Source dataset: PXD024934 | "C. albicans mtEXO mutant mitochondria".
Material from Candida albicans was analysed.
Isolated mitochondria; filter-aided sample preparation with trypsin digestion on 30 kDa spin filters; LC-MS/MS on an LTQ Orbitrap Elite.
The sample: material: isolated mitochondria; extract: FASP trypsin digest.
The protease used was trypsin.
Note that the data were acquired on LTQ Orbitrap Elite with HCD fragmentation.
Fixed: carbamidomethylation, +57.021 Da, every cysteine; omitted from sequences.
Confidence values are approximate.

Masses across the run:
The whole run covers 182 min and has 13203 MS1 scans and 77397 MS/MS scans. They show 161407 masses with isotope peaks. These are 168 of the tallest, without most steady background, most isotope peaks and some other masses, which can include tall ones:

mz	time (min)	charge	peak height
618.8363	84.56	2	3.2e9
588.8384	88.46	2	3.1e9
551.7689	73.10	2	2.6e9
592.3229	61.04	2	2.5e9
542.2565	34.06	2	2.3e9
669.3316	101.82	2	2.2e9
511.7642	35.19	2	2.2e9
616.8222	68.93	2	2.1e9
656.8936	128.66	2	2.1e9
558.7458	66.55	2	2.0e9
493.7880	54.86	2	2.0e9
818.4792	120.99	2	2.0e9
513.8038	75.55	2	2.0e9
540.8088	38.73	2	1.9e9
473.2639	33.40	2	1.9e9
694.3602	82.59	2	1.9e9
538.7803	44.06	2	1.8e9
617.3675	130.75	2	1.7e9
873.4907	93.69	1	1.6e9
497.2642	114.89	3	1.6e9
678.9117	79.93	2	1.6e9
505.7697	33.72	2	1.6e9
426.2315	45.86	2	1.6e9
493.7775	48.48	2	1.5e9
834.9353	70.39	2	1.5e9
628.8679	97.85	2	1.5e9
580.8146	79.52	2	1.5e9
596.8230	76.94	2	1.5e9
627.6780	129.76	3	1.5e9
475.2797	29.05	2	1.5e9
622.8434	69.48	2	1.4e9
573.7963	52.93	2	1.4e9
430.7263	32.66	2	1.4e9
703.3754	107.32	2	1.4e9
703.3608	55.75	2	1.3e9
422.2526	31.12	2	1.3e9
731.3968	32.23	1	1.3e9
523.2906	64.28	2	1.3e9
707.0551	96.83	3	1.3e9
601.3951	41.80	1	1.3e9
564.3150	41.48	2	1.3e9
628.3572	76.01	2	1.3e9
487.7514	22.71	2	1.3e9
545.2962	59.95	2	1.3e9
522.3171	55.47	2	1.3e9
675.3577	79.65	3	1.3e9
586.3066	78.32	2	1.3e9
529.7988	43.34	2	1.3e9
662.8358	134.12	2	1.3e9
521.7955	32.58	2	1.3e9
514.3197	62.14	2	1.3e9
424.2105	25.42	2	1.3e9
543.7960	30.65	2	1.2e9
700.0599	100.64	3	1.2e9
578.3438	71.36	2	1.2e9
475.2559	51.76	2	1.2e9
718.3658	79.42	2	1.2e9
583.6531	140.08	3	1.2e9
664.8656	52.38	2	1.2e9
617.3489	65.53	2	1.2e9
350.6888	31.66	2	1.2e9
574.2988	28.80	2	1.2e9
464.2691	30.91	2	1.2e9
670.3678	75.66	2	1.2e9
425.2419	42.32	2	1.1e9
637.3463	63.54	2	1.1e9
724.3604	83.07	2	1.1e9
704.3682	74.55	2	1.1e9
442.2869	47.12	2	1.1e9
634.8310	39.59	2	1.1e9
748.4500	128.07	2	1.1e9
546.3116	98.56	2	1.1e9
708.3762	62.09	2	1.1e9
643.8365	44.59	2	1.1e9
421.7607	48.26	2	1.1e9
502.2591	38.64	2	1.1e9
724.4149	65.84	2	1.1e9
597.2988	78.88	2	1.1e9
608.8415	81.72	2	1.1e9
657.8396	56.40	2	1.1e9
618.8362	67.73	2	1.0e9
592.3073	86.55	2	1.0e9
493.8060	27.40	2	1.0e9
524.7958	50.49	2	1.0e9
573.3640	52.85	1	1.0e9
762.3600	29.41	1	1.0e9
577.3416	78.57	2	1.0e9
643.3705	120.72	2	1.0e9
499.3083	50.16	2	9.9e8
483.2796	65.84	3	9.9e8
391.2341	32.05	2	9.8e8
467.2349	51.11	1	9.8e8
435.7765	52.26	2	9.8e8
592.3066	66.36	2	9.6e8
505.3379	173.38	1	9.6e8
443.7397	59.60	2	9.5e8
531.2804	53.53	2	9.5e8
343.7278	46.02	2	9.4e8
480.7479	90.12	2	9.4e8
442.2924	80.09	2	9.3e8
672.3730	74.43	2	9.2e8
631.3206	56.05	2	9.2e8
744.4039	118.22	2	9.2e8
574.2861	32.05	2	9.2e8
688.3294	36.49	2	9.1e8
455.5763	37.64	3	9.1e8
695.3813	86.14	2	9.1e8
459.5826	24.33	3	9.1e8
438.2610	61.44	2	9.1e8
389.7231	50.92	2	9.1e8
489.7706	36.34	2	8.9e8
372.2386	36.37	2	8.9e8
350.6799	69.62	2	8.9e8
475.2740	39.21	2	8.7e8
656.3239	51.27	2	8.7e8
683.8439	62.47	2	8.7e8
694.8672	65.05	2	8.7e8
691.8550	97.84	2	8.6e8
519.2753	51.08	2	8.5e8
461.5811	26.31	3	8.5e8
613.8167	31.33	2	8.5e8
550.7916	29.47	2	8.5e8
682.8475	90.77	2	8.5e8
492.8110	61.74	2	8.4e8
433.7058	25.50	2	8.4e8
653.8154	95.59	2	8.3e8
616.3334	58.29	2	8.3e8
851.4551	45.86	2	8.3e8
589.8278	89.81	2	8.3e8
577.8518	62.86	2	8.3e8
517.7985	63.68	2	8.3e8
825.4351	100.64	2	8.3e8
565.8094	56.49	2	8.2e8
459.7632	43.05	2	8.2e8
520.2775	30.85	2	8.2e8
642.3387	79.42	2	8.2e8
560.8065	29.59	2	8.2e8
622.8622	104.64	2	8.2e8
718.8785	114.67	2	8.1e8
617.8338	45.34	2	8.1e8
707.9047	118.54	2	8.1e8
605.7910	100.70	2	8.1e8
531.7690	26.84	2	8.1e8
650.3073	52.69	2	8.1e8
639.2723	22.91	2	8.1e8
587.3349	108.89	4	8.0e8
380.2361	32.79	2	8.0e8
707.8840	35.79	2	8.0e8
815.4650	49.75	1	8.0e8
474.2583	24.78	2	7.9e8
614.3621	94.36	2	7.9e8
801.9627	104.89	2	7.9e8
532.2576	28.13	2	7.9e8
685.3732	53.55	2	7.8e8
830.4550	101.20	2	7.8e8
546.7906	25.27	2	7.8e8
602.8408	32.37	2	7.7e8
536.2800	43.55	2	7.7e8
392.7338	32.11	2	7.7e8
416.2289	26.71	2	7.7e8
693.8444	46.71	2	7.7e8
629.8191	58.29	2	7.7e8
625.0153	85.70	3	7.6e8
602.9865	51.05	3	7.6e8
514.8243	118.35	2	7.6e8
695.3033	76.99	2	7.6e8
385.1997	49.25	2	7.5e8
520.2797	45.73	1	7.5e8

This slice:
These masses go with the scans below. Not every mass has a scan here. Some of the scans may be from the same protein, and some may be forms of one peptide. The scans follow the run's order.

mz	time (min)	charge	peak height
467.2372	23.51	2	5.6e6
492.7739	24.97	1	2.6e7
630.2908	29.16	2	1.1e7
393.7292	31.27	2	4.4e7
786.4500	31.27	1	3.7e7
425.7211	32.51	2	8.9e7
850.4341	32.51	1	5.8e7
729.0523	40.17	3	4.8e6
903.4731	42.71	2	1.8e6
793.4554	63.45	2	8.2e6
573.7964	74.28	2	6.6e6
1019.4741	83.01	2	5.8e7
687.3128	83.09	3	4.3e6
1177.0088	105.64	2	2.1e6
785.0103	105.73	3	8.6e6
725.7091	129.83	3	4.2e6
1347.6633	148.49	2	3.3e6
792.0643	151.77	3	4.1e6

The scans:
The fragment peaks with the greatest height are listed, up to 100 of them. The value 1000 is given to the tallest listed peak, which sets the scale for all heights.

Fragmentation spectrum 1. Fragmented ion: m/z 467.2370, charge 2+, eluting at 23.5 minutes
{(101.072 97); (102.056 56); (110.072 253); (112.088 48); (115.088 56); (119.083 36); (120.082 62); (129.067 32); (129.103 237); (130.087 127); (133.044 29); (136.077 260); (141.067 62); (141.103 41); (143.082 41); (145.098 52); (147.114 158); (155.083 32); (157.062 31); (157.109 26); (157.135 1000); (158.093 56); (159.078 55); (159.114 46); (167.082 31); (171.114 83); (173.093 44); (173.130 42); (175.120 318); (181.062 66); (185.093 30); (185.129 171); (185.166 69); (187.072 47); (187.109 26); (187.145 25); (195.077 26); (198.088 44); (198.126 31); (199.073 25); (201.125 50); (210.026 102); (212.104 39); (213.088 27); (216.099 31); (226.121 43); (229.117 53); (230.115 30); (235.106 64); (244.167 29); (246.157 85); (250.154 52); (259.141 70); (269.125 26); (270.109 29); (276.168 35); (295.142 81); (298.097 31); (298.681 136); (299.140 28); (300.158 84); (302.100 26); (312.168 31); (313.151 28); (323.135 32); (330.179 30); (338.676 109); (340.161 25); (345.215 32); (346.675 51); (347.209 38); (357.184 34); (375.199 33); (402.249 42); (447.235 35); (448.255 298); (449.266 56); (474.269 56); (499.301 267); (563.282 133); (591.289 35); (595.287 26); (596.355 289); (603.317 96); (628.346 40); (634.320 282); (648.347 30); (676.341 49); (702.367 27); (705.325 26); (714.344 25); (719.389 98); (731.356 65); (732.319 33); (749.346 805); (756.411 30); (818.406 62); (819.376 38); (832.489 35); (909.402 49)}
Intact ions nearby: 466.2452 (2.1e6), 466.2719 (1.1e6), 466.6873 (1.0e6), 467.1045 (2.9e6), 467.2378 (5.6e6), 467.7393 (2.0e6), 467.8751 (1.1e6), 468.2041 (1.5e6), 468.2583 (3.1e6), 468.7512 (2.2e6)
Proposed sequence: AIDADTATR
Confidence: 99%
From: Vacuolar protein sorting-associated protein 4 (VPS4, Q5AG40)
Explained peaks:
y(1) +R	175.120
y(2) +T	276.168
y(3) +A	347.209
y(4) +T	448.255
y(5) +D	563.282
y(6) +A	634.320
y(7) +D	749.346
b(2) +AI	185.129
b(3) +D	300.158
y(1)-H2O	157.109
y(1)-NH3	158.093
y(2)-NH3	259.141
y(3)-NH3	330.179
y(7)-NH3	732.319
a(2)	157.135
int DAD	302.100
imm(R-NH3)	112.088

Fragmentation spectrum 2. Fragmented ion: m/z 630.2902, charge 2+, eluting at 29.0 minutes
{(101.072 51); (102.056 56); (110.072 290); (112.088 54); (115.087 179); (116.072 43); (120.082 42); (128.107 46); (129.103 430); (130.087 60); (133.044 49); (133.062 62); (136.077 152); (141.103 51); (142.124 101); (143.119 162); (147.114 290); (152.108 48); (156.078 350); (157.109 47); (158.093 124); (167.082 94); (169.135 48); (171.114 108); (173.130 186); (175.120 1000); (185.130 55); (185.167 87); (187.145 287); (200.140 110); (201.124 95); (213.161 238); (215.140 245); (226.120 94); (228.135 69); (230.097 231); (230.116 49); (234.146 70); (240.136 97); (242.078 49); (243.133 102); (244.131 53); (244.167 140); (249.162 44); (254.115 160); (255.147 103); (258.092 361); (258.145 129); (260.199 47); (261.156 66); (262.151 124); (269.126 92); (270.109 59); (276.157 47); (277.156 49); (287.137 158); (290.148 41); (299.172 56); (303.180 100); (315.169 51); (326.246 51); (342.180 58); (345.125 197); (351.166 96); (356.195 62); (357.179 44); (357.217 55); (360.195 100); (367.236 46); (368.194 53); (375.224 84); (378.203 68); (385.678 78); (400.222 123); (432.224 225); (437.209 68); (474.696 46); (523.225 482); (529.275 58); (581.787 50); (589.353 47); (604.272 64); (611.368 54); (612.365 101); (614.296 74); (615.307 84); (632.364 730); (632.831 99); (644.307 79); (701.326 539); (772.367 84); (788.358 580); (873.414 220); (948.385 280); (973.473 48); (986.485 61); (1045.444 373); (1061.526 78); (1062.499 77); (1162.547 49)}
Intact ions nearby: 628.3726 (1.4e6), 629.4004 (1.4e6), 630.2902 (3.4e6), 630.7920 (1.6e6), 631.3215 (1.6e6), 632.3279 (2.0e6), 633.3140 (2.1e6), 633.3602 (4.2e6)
Proposed sequence: LTPCSPGDEGAR
Confidence: 99%
From: Vacuolar protein sorting-associated protein 4 (VPS4, Q5AG40)
Explained peaks:
y(1) +R	175.120
y(3) +GA	303.180
y(4) +E	432.224
y(6) +GD	604.272
y(7) +P	701.326
y(7)²⁺	351.166
y(8) +S	788.358
y(9) +C	948.385
y(9)²⁺	474.696
y(10) +P	1045.444
y(10)²⁺	523.225
b(2) +LT	215.140
y(1)-H2O	157.109
y(1)-NH3	158.093
y(8)-H2O²⁺	385.678
a(2)	187.145
int PGD	270.109
int PCS	345.125
imm(E)	102.056
imm(R-NH3)	112.088
imm(C(cam))	133.044

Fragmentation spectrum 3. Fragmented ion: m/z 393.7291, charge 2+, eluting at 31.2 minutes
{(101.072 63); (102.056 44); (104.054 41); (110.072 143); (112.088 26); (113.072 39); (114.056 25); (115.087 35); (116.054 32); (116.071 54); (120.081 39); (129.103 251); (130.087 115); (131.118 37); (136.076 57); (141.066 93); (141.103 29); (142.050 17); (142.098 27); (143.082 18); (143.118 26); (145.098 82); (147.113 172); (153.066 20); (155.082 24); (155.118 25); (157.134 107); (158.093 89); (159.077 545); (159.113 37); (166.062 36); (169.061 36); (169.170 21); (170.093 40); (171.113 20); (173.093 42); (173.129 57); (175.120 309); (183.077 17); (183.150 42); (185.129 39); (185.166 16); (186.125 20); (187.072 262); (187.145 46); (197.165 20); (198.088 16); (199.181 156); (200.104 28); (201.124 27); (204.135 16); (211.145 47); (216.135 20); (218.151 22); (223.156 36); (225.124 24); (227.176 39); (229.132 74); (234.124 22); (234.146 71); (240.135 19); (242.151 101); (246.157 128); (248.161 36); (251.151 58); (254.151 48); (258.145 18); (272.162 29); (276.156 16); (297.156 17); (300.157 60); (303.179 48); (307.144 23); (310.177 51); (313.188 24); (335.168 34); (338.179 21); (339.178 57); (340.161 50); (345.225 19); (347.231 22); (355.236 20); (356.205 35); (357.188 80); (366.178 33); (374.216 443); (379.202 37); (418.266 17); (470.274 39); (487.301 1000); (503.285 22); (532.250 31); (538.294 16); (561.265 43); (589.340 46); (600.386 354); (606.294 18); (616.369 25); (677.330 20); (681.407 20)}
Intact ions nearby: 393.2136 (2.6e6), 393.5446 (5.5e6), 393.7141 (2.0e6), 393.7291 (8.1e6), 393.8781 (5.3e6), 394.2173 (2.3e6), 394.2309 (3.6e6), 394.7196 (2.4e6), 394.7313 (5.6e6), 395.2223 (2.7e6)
Proposed sequence: DAIIQAR
Confidence: 99%
From: Respiratory supercomplex factor 1, mitochondrial (RCF1, Q59N74)
Explained peaks:
y(1) +R	175.120
y(2) +A	246.157
y(3) +Q	374.216
y(4) +I	487.301
y(5) +I	600.386
b(2) +DA	187.072
b(3) +I	300.157
y(1)-NH3	158.093
y(2)-NH3	229.132
y(3)-H2O	356.205
y(3)-NH3	357.188
y(4)-NH3	470.274
b(2)-H2O	169.061
a(2)	159.077
a(3)	272.162
int AI-CO	157.134
int AI	185.129
int II-CO	199.181
int QA	200.104
int II	227.176
int IQ	242.151
int IQA	313.188
int IIQ	355.236
imm(Q)	101.072
imm(R-NH3)	112.088

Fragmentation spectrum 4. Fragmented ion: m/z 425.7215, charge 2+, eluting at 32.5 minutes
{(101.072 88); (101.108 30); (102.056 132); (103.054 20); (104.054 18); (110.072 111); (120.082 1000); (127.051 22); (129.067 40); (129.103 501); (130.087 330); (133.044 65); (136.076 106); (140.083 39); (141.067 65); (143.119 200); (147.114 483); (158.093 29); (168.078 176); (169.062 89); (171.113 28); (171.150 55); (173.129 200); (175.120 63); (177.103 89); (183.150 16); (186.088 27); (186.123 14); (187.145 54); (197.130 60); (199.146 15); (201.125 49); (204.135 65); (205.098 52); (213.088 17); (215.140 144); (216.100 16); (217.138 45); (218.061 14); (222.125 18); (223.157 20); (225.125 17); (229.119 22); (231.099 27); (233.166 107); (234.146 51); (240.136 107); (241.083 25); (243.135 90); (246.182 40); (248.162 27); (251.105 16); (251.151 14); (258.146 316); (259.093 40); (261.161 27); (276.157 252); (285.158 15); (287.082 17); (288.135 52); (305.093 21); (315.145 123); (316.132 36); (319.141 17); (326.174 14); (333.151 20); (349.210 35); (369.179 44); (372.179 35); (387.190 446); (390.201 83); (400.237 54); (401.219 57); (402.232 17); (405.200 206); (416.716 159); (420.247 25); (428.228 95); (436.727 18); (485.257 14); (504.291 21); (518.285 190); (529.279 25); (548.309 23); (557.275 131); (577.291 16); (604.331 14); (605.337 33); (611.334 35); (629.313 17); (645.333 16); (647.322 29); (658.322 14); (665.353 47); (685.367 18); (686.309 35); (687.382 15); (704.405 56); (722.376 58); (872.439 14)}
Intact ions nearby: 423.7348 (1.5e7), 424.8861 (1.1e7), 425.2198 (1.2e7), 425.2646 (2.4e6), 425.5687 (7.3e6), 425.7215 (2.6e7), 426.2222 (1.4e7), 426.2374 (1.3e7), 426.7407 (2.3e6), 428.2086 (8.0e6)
Proposed sequence: QGFIEEK
Confidence: 99%
From: Respiratory supercomplex factor 1, mitochondrial (RCF1, Q59N74)
Explained peaks:
y(1) +K	147.114
y(2) +E	276.157
y(3) +E	405.200
y(4) +I	518.285
y(5) +F	665.353
y(6) +G	722.376
b(2) +QG	186.088
y(1)-H2O	129.103
y(1)-NH3	130.087
y(2)-H2O	258.146
y(3)-H2O	387.190
b(2)-H2O	168.078
b(2)-NH3	169.062
b(3)-H2O	315.145
b(3)-NH3	316.132
b(4)-H2O	428.228
b(5)-H2O	557.275
a(1)	101.072
a(2)	158.093
prec-H2O²⁺	416.716
int GF-CO	177.103
int GF	205.098
int IE-CO	215.140
int IE-H2O	225.125
int EE-CO	231.099
int FI-CO	233.166
int EE-H2O	241.083
int IE	243.135
int EE	259.093
int FI	261.161
int IEE	372.179
int FIE	390.201
imm(K)	101.108
imm(E)	102.056
imm(F)	120.082

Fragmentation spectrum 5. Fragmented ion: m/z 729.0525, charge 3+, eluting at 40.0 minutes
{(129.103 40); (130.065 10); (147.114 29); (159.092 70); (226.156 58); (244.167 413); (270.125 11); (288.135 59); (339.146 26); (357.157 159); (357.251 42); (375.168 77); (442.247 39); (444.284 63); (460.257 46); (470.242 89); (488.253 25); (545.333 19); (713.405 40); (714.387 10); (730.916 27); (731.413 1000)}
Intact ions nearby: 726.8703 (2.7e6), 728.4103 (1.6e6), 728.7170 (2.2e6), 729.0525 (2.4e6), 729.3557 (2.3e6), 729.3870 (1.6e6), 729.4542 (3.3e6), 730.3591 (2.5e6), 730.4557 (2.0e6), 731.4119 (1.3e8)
Proposed sequence: IQQATHFKPVIDETDGKEK picked at isotope +1
Confidence: 20%
Other contenders: KISLEGDELVREQNCGPLK [10%]
From: Vacuolar protein sorting-associated protein 4 (VPS4, Q5AG40), if the peptide is right
Explained peaks (top candidate):
y(1) +K	147.114
y(1)-H2O	129.103

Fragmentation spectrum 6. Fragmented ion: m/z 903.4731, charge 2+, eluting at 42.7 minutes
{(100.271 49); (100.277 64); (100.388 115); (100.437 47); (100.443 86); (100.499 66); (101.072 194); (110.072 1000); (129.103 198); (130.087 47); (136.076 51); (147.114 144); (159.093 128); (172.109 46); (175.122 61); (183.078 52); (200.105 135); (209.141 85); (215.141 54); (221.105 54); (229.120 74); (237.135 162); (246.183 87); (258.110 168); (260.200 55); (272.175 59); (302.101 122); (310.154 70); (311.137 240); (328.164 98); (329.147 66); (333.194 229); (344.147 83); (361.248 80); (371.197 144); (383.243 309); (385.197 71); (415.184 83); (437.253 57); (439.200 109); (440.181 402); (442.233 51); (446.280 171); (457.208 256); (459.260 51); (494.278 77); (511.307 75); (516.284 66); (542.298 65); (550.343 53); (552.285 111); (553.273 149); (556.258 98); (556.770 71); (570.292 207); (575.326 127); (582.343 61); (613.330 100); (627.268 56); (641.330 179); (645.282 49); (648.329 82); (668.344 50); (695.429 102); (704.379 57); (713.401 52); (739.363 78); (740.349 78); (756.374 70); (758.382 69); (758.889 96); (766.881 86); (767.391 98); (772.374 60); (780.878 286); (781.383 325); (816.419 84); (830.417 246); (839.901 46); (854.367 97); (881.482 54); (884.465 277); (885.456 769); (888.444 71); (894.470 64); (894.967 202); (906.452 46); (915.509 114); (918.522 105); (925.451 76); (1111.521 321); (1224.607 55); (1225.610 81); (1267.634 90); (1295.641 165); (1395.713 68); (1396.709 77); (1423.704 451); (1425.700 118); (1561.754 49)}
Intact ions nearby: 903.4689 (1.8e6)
Proposed sequence: NNRPTVNEADIAQHVK
Confidence: 99%
From: Vacuolar protein sorting-associated protein 4 (VPS4, Q5AG40)
Explained peaks:
y(1) +K	147.114
y(2) +V	246.183
y(3) +H	383.243
y(4) +Q	511.307
y(5) +A	582.343
y(6) +I	695.429
y(8) +AD	881.482
b(3) +NNR	385.197
b(8)	925.451
b(10) +AD	1111.521
b(10)²⁺	556.258
b(11) +I	1224.607
b(12) +A	1295.641
b(12)²⁺	648.329
b(13) +Q	1423.704
b(14)²⁺ +H	780.878
b(15)²⁺ +V	830.417
y(1)-H2O	129.103
y(1)-NH3	130.087
y(4)-NH3	494.278
b(14)-NH3²⁺	772.374
a(13)	1395.713
prec-H2O²⁺	894.470
prec-NH3²⁺	894.967
int ADIA	371.197
imm(Q)	101.072
imm(H)	110.072
b(14)²⁺ M+1	781.383
b(11) M+1	1225.610
a(13) M+1	1396.709

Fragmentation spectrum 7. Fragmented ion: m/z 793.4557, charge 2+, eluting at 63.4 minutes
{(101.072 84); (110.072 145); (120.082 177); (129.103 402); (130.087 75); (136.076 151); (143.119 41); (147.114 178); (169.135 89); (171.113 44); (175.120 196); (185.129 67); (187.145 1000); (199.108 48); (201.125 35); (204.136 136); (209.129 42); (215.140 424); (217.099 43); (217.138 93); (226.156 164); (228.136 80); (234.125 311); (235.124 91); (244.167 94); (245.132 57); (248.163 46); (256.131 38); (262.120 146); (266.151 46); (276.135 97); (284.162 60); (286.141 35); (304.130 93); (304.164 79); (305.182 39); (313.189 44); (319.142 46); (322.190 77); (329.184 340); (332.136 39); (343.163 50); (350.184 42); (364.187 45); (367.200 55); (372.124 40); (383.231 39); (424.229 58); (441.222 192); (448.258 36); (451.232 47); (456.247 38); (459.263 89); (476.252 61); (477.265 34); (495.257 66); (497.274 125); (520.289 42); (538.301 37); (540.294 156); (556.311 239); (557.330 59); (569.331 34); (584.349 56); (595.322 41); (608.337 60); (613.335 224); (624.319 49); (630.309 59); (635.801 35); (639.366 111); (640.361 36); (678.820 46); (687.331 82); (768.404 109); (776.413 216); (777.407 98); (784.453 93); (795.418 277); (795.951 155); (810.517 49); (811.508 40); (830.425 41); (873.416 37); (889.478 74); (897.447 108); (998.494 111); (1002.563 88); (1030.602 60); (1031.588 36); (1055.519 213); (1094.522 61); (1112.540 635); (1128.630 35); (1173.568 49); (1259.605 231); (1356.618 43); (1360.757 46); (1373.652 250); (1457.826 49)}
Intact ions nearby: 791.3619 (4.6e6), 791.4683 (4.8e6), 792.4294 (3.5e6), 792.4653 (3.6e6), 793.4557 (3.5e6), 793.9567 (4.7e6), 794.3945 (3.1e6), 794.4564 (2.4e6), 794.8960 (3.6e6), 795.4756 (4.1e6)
Proposed sequence: KPTSGILLYGPPGTGK
Confidence: 99%
From: Vacuolar protein sorting-associated protein 4 (VPS4, Q5AG40)
Explained peaks:
y(1) +K	147.114
y(2) +G	204.136
y(3) +T	305.182
y(5) +PG	459.263
y(6) +P	556.311
y(7) +G	613.335
y(8) +Y	776.413
y(9) +L	889.478
y(10) +L	1002.563
y(14)	1360.757
y(15) +P	1457.826
b(2) +KP	226.156
b(6)	584.349
b(8) +LL	810.517
b(10) +YG	1030.602
y(1)-H2O	129.103
y(1)-NH3	130.087
y(6)-H2O	538.301
y(7)-H2O	595.322
b(2)-NH3	209.129
prec-H2O²⁺	784.453
imm(Y)	136.076
Likely also present: TINFGGTEEVVHER/2 at m/z 794.39, with y(1) 175.120, b(2) 215.140, y(2) 304.164, b(3) 329.184, y(3) 441.222, b(4) 476.252, y(4) 540.294, y(6) 768.404, y(7) 897.447, y(8) 998.494, y(9) 1055.519, y(10) 1112.540, y(11) 1259.605, y(12) 1373.652

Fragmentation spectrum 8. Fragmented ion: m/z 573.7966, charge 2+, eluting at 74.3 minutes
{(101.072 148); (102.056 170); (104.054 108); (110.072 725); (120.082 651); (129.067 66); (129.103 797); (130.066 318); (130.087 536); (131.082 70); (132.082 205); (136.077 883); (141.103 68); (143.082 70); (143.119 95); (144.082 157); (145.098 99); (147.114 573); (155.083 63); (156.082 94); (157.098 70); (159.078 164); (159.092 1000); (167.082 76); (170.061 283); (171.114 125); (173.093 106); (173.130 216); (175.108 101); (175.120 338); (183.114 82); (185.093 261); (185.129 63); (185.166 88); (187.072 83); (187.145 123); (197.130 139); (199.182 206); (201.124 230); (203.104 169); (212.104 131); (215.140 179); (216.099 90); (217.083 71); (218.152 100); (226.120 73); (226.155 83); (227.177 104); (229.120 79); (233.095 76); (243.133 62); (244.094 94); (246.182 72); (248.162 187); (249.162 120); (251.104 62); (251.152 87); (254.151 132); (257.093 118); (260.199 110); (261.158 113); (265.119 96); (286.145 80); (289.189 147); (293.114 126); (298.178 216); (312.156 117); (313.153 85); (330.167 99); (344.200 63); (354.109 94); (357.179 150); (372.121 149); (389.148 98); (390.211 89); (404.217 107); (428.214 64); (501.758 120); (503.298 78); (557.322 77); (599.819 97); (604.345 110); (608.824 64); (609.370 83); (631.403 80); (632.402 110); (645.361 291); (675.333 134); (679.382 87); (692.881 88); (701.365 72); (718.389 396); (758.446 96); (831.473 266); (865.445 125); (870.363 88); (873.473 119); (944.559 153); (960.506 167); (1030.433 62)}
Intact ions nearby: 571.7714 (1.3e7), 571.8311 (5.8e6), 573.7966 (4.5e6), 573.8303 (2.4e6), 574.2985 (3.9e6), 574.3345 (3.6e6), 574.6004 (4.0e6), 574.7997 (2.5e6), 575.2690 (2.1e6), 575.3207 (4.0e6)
Proposed sequence: WSDIAGLDAAK
Confidence: 99%
From: Vacuolar protein sorting-associated protein 4 (VPS4, Q5AG40)
Explained peaks:
y(1) +K	147.114
y(2) +A	218.152
y(3) +A	289.189
y(4) +D	404.217
y(7) +AGL	645.361
y(8) +I	758.446
y(9) +D	873.473
y(10) +S	960.506
b(3) +WSD	389.148
y(1)-H2O	129.103
y(1)-NH3	130.087
y(2)-NH3	201.124
int DIAG	357.179
imm(W)	159.092

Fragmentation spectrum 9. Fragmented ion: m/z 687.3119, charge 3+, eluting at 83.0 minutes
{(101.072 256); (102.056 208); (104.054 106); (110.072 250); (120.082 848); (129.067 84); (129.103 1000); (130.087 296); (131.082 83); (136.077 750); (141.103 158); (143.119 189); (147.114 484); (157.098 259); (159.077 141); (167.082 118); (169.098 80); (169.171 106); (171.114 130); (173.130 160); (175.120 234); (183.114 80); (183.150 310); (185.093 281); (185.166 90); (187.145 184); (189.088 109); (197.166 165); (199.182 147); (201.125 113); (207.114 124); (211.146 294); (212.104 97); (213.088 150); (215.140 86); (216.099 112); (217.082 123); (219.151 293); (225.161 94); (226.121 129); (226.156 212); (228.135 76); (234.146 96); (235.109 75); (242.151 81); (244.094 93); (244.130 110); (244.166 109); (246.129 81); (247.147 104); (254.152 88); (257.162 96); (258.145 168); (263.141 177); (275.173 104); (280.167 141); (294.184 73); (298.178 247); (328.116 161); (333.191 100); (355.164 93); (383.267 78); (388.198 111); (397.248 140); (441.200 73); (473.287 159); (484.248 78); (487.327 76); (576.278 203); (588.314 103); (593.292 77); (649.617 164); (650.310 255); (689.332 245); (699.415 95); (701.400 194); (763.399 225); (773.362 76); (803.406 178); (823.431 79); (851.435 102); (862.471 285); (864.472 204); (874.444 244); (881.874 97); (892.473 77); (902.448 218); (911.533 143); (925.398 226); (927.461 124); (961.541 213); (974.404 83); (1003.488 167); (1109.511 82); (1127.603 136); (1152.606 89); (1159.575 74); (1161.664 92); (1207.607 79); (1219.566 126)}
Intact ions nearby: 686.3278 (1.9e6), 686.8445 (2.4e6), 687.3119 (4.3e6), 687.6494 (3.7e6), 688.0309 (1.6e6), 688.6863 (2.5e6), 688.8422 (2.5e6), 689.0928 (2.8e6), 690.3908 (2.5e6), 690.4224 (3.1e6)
Proposed sequence: LPSSMSYGEEEEPDVLQK and a sodium ion in place of a proton (+21.982 Da), position not fixed by the fragments
Confidence: 40%
From: Respiratory supercomplex factor 1, mitochondrial (RCF1, Q59N74), if the peptide is right
Explained peaks:
y(1) +K	147.114
y(2) +Q	275.173
y(4) +VL	487.327
y(4)²⁺	244.166
y(6) +PD	699.415
y(15)²⁺	881.874
y(16)²⁺ +S	925.398
y(17)³⁺ +P	649.617
b(2) +LP	211.146
b(3) +S	298.178
b(9)	974.404
y(1)-H2O	129.103
y(1)-NH3	130.087
y(2)-H2O	257.162
y(2)-NH3	258.145
b(3)-H2O	280.167
a(2)	183.150
int EPDV	441.200
imm(Q)	101.072
imm(E)	102.056
imm(M)	104.054
imm(Y)	136.077

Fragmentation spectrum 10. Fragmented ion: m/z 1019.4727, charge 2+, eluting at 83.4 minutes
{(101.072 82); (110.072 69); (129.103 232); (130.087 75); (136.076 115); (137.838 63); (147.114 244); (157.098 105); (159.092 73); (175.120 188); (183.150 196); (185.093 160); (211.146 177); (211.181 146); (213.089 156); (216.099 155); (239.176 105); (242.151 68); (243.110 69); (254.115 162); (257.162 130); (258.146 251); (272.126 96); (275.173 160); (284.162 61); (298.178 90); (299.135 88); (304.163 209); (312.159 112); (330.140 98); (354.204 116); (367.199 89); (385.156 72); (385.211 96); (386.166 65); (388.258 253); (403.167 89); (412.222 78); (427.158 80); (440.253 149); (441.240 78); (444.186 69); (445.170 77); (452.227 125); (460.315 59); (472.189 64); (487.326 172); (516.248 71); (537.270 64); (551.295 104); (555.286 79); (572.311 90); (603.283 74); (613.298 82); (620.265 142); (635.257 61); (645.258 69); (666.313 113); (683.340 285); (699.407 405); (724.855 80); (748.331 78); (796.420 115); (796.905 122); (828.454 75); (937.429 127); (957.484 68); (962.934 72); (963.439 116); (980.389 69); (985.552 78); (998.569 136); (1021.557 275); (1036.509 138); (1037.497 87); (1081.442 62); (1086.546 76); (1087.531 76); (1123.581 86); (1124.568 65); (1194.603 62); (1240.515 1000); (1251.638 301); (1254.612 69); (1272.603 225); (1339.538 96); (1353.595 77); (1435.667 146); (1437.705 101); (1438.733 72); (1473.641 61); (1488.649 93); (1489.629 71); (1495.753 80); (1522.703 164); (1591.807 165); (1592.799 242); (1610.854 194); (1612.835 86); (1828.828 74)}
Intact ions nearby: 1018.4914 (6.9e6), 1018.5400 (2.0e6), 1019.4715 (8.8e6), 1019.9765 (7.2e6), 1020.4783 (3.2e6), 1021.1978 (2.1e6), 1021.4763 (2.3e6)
Proposed sequence: LPSSMSYGEEEEPDVLQK
Confidence: 99%
From: Respiratory supercomplex factor 1, mitochondrial (RCF1, Q59N74)
Explained peaks:
y(1) +K	147.114
y(2) +Q	275.173
y(3) +L	388.258
y(4) +V	487.326
y(6) +PD	699.407
y(7) +E	828.454
y(9) +EE	1086.546
y(11) +GE	1272.603
y(12) +Y	1435.667
y(13) +S	1522.703
y(17)²⁺	962.934
b(2) +LP	211.146
b(3) +S	298.178
b(4) +S	385.211
b(5) +M	516.248
b(6) +S	603.283
b(12)	1339.538
y(1)-H2O	129.103
y(1)-NH3	130.087
y(2)-H2O	257.162
y(2)-NH3	258.146
b(4)-H2O	367.199
b(7)-H2O	748.331
a(2)	183.150
int PSS-H2O	254.115
int PSS	272.126
int PDV	312.159
int PSSM	403.167
imm(Q)	101.072
imm(Y)	136.076
y(17)²⁺ M+1	963.439

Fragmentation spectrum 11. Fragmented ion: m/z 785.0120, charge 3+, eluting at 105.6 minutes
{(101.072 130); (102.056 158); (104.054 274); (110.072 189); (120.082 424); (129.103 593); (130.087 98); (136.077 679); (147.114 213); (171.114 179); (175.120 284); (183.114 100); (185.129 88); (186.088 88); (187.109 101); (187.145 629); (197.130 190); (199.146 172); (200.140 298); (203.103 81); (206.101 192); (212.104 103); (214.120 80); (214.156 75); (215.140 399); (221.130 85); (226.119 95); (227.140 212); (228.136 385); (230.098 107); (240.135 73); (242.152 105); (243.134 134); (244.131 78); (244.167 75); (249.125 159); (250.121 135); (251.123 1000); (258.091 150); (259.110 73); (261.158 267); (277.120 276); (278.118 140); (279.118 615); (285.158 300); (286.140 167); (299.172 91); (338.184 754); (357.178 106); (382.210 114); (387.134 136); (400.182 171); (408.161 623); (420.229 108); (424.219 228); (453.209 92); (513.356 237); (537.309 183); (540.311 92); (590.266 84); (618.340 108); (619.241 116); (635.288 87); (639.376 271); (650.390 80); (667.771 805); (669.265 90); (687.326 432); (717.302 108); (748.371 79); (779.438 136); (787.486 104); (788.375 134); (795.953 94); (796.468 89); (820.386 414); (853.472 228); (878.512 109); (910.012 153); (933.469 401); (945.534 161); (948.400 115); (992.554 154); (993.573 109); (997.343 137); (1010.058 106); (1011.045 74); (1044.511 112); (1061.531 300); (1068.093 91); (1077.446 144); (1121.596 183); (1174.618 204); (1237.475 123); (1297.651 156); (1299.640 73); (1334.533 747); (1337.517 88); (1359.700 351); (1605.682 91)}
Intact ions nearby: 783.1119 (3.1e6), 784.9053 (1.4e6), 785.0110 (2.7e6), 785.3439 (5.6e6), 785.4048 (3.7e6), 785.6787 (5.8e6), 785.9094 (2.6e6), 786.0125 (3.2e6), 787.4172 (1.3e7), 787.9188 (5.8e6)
Proposed sequence: MFEINIGDVPCECTPHDYR
Confidence: 99%
From: Vacuolar protein sorting-associated protein 4 (VPS4, Q5AG40)
Explained peaks:
y(1) +R	175.120
y(2) +Y	338.184
y(3) +D	453.209
y(4) +H	590.266
y(5) +P	687.326
y(6) +T	788.375
y(7) +C	948.400
y(8) +E	1077.446
y(9) +C	1237.475
y(9)²⁺	619.241
y(10) +P	1334.533
y(10)²⁺	667.771
y(11)²⁺ +V	717.302
b(2) +MF	279.118
b(3) +E	408.161
b(5) +IN	635.288
b(6) +I	748.371
a(2)	251.123
int IGD	286.140
int EIN	357.178
int PCE	387.134
int NIGD	400.182
imm(E)	102.056
imm(M)	104.054
imm(H)	110.072
imm(F)	120.082
imm(Y)	136.077
Likely also present: LGNYENVEILYNK/2 at m/z 784.91, with y(1) 147.114, b(2) 171.114, y(2) 261.158, b(3) 285.158, y(3) 424.219, y(4) 537.309, y(5) 650.390, y(6) 779.438

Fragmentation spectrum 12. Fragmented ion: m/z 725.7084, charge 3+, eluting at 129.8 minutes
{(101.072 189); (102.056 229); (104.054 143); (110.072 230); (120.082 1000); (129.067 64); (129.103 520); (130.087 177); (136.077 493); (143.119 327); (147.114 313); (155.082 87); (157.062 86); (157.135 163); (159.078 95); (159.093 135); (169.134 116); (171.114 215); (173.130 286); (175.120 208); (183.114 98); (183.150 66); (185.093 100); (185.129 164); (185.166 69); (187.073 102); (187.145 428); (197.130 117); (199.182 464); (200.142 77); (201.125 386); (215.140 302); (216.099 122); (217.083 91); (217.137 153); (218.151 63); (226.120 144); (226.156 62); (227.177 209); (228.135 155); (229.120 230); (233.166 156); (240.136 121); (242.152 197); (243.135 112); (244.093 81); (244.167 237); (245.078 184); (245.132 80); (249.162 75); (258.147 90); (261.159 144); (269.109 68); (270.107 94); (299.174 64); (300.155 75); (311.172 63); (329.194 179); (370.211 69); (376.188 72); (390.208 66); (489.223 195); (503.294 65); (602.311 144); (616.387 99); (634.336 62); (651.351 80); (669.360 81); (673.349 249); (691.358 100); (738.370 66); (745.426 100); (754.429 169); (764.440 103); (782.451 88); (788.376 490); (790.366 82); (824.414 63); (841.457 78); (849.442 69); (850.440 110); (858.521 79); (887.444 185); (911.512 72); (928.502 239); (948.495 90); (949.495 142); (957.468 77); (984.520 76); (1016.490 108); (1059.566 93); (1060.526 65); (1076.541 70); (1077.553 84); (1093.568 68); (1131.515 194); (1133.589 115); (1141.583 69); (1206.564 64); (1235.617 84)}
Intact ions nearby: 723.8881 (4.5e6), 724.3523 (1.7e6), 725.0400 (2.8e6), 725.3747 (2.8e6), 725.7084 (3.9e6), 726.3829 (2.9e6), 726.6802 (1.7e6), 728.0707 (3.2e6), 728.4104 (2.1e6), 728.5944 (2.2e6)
Proposed sequence: ENKPSIIFIDEVDALCGPR picked at isotope +2
Confidence: 99%
From: Vacuolar protein sorting-associated protein 4 (VPS4, Q5AG40)
Explained peaks:
y(1) +R	175.120
y(3) +GP	329.194
y(4) +C	489.223
y(5) +L	602.311
y(6) +A	673.349
y(7) +D	788.376
y(8) +V	887.444
y(9) +E	1016.490
y(10) +D	1131.515
b(2) +EN	244.093
b(6)	669.360
b(7) +I	782.451
b(4)-H2O²⁺	226.120
b(6)-H2O	651.351
b(7)-H2O	764.440
b(8)-H2O	911.512
a(1)	102.056
a(2)	216.099
int DAL	300.155
int FID	376.188
imm(F)	120.082

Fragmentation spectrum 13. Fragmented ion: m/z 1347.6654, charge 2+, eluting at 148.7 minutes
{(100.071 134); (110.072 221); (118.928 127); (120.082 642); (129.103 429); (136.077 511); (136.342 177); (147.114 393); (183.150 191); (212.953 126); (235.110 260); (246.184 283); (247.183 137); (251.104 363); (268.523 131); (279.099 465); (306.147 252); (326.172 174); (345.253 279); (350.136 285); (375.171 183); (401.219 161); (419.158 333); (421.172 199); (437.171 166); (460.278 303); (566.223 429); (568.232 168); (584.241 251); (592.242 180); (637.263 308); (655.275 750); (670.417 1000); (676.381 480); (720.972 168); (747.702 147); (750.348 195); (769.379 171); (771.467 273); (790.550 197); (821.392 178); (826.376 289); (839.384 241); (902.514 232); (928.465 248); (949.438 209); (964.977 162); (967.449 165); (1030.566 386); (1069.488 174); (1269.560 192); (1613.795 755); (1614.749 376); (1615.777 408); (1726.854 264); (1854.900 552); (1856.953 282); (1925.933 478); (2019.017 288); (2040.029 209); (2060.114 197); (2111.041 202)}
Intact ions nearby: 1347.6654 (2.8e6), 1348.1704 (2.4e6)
Proposed sequence: no reliable match

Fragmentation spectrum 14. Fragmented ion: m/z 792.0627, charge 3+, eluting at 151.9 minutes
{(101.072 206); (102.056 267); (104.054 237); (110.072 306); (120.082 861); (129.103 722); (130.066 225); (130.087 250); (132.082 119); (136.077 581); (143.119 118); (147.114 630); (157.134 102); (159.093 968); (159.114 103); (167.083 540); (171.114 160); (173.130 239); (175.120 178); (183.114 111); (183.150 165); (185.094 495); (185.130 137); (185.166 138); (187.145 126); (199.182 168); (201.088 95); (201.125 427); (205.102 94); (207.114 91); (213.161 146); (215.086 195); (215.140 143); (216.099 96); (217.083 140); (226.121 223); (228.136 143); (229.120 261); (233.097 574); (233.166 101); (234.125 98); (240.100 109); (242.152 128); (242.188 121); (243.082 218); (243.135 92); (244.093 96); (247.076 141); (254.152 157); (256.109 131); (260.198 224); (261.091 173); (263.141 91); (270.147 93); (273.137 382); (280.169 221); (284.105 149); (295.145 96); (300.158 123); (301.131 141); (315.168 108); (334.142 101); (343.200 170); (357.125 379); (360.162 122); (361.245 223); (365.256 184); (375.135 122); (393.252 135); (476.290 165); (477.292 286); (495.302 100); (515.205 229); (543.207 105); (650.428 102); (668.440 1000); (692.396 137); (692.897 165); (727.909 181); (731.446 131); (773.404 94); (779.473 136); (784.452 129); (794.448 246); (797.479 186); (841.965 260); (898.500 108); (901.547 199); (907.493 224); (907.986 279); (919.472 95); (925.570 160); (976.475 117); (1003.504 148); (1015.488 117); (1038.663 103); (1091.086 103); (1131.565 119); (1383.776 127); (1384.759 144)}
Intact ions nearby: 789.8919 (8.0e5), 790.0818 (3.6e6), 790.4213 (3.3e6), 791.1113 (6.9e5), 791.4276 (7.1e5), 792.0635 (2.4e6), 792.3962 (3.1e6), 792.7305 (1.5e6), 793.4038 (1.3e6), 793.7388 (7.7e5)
Proposed sequence: EMNWMDLATDELKEPPLTIK
Confidence: 99%
From: Vacuolar protein sorting-associated protein 4 (VPS4, Q5AG40)
Explained peaks:
y(1) +K	147.114
y(2) +I	260.198
y(3) +T	361.245
y(6) +PPL	668.440
y(7) +E	797.479
y(8) +K	925.570
y(9) +L	1038.663
y(12) +TDE	1383.776
y(12)²⁺	692.396
y(13)²⁺ +A	727.909
y(14)²⁺ +L	784.452
y(15)²⁺ +D	841.965
y(16)²⁺ +M	907.493
b(2) +EM	261.091
b(3) +N	375.135
y(1)-H2O	129.103
y(1)-NH3	130.087
y(2)-H2O	242.188
y(6)-H2O	650.428
y(7)-H2O	779.473
b(2)-H2O	243.082
b(3)-H2O	357.125
b(4)-H2O	543.207
a(1)	102.056
a(2)	233.097
int DLA	300.158
int MDL	360.162
imm(M)	104.054
imm(W)	159.093
y(12)²⁺ M+1	692.897

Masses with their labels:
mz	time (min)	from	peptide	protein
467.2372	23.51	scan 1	AIDADTATR	VPS4
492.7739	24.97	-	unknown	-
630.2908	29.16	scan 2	LTPCSPGDEGAR	VPS4
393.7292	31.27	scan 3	DAIIQAR	RCF1
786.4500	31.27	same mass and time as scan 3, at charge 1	DAIIQAR	RCF1
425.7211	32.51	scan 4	QGFIEEK	RCF1
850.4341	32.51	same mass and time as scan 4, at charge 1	QGFIEEK	RCF1
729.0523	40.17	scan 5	IQQATHFKPVIDETDGKEK picked at isotope +1 (only a guess)	VPS4, if the peptide is right
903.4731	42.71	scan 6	NNRPTVNEADIAQHVK	VPS4
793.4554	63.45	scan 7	KPTSGILLYGPPGTGK	VPS4
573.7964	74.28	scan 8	WSDIAGLDAAK	VPS4
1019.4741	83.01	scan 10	LPSSMSYGEEEEPDVLQK	RCF1
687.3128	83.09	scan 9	LPSSMSYGEEEEPDVLQK with a sodium ion in place of a proton (+21.982 Da); the site is not settled (only a guess)	RCF1, if the peptide is right
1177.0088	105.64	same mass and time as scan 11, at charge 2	MFEINIGDVPCECTPHDYR	VPS4
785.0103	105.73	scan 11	MFEINIGDVPCECTPHDYR	VPS4
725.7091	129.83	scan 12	ENKPSIIFIDEVDALCGPR picked at isotope +2	VPS4
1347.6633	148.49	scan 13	unknown	-
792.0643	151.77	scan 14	EMNWMDLATDELKEPPLTIK	VPS4

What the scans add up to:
- Scans 1, 2, 6, 7, 8, 11, 12 and 14: 8 peptides of Vacuolar protein sorting-associated protein 4 (VPS4, Q5AG40). These scans cover residues 18-26, 134-144, 166-181, 225-243, 309-327, 375-406 and 414-429 of its 439 residues. Scan 5 may belong here too.
- Scans 3, 4 and 10: 3 peptides of Respiratory supercomplex factor 1, mitochondrial (RCF1, Q59N74). These scans cover residues 5-22, 118-124 and 141-147 of its 155 residues. Scan 9 may belong here too.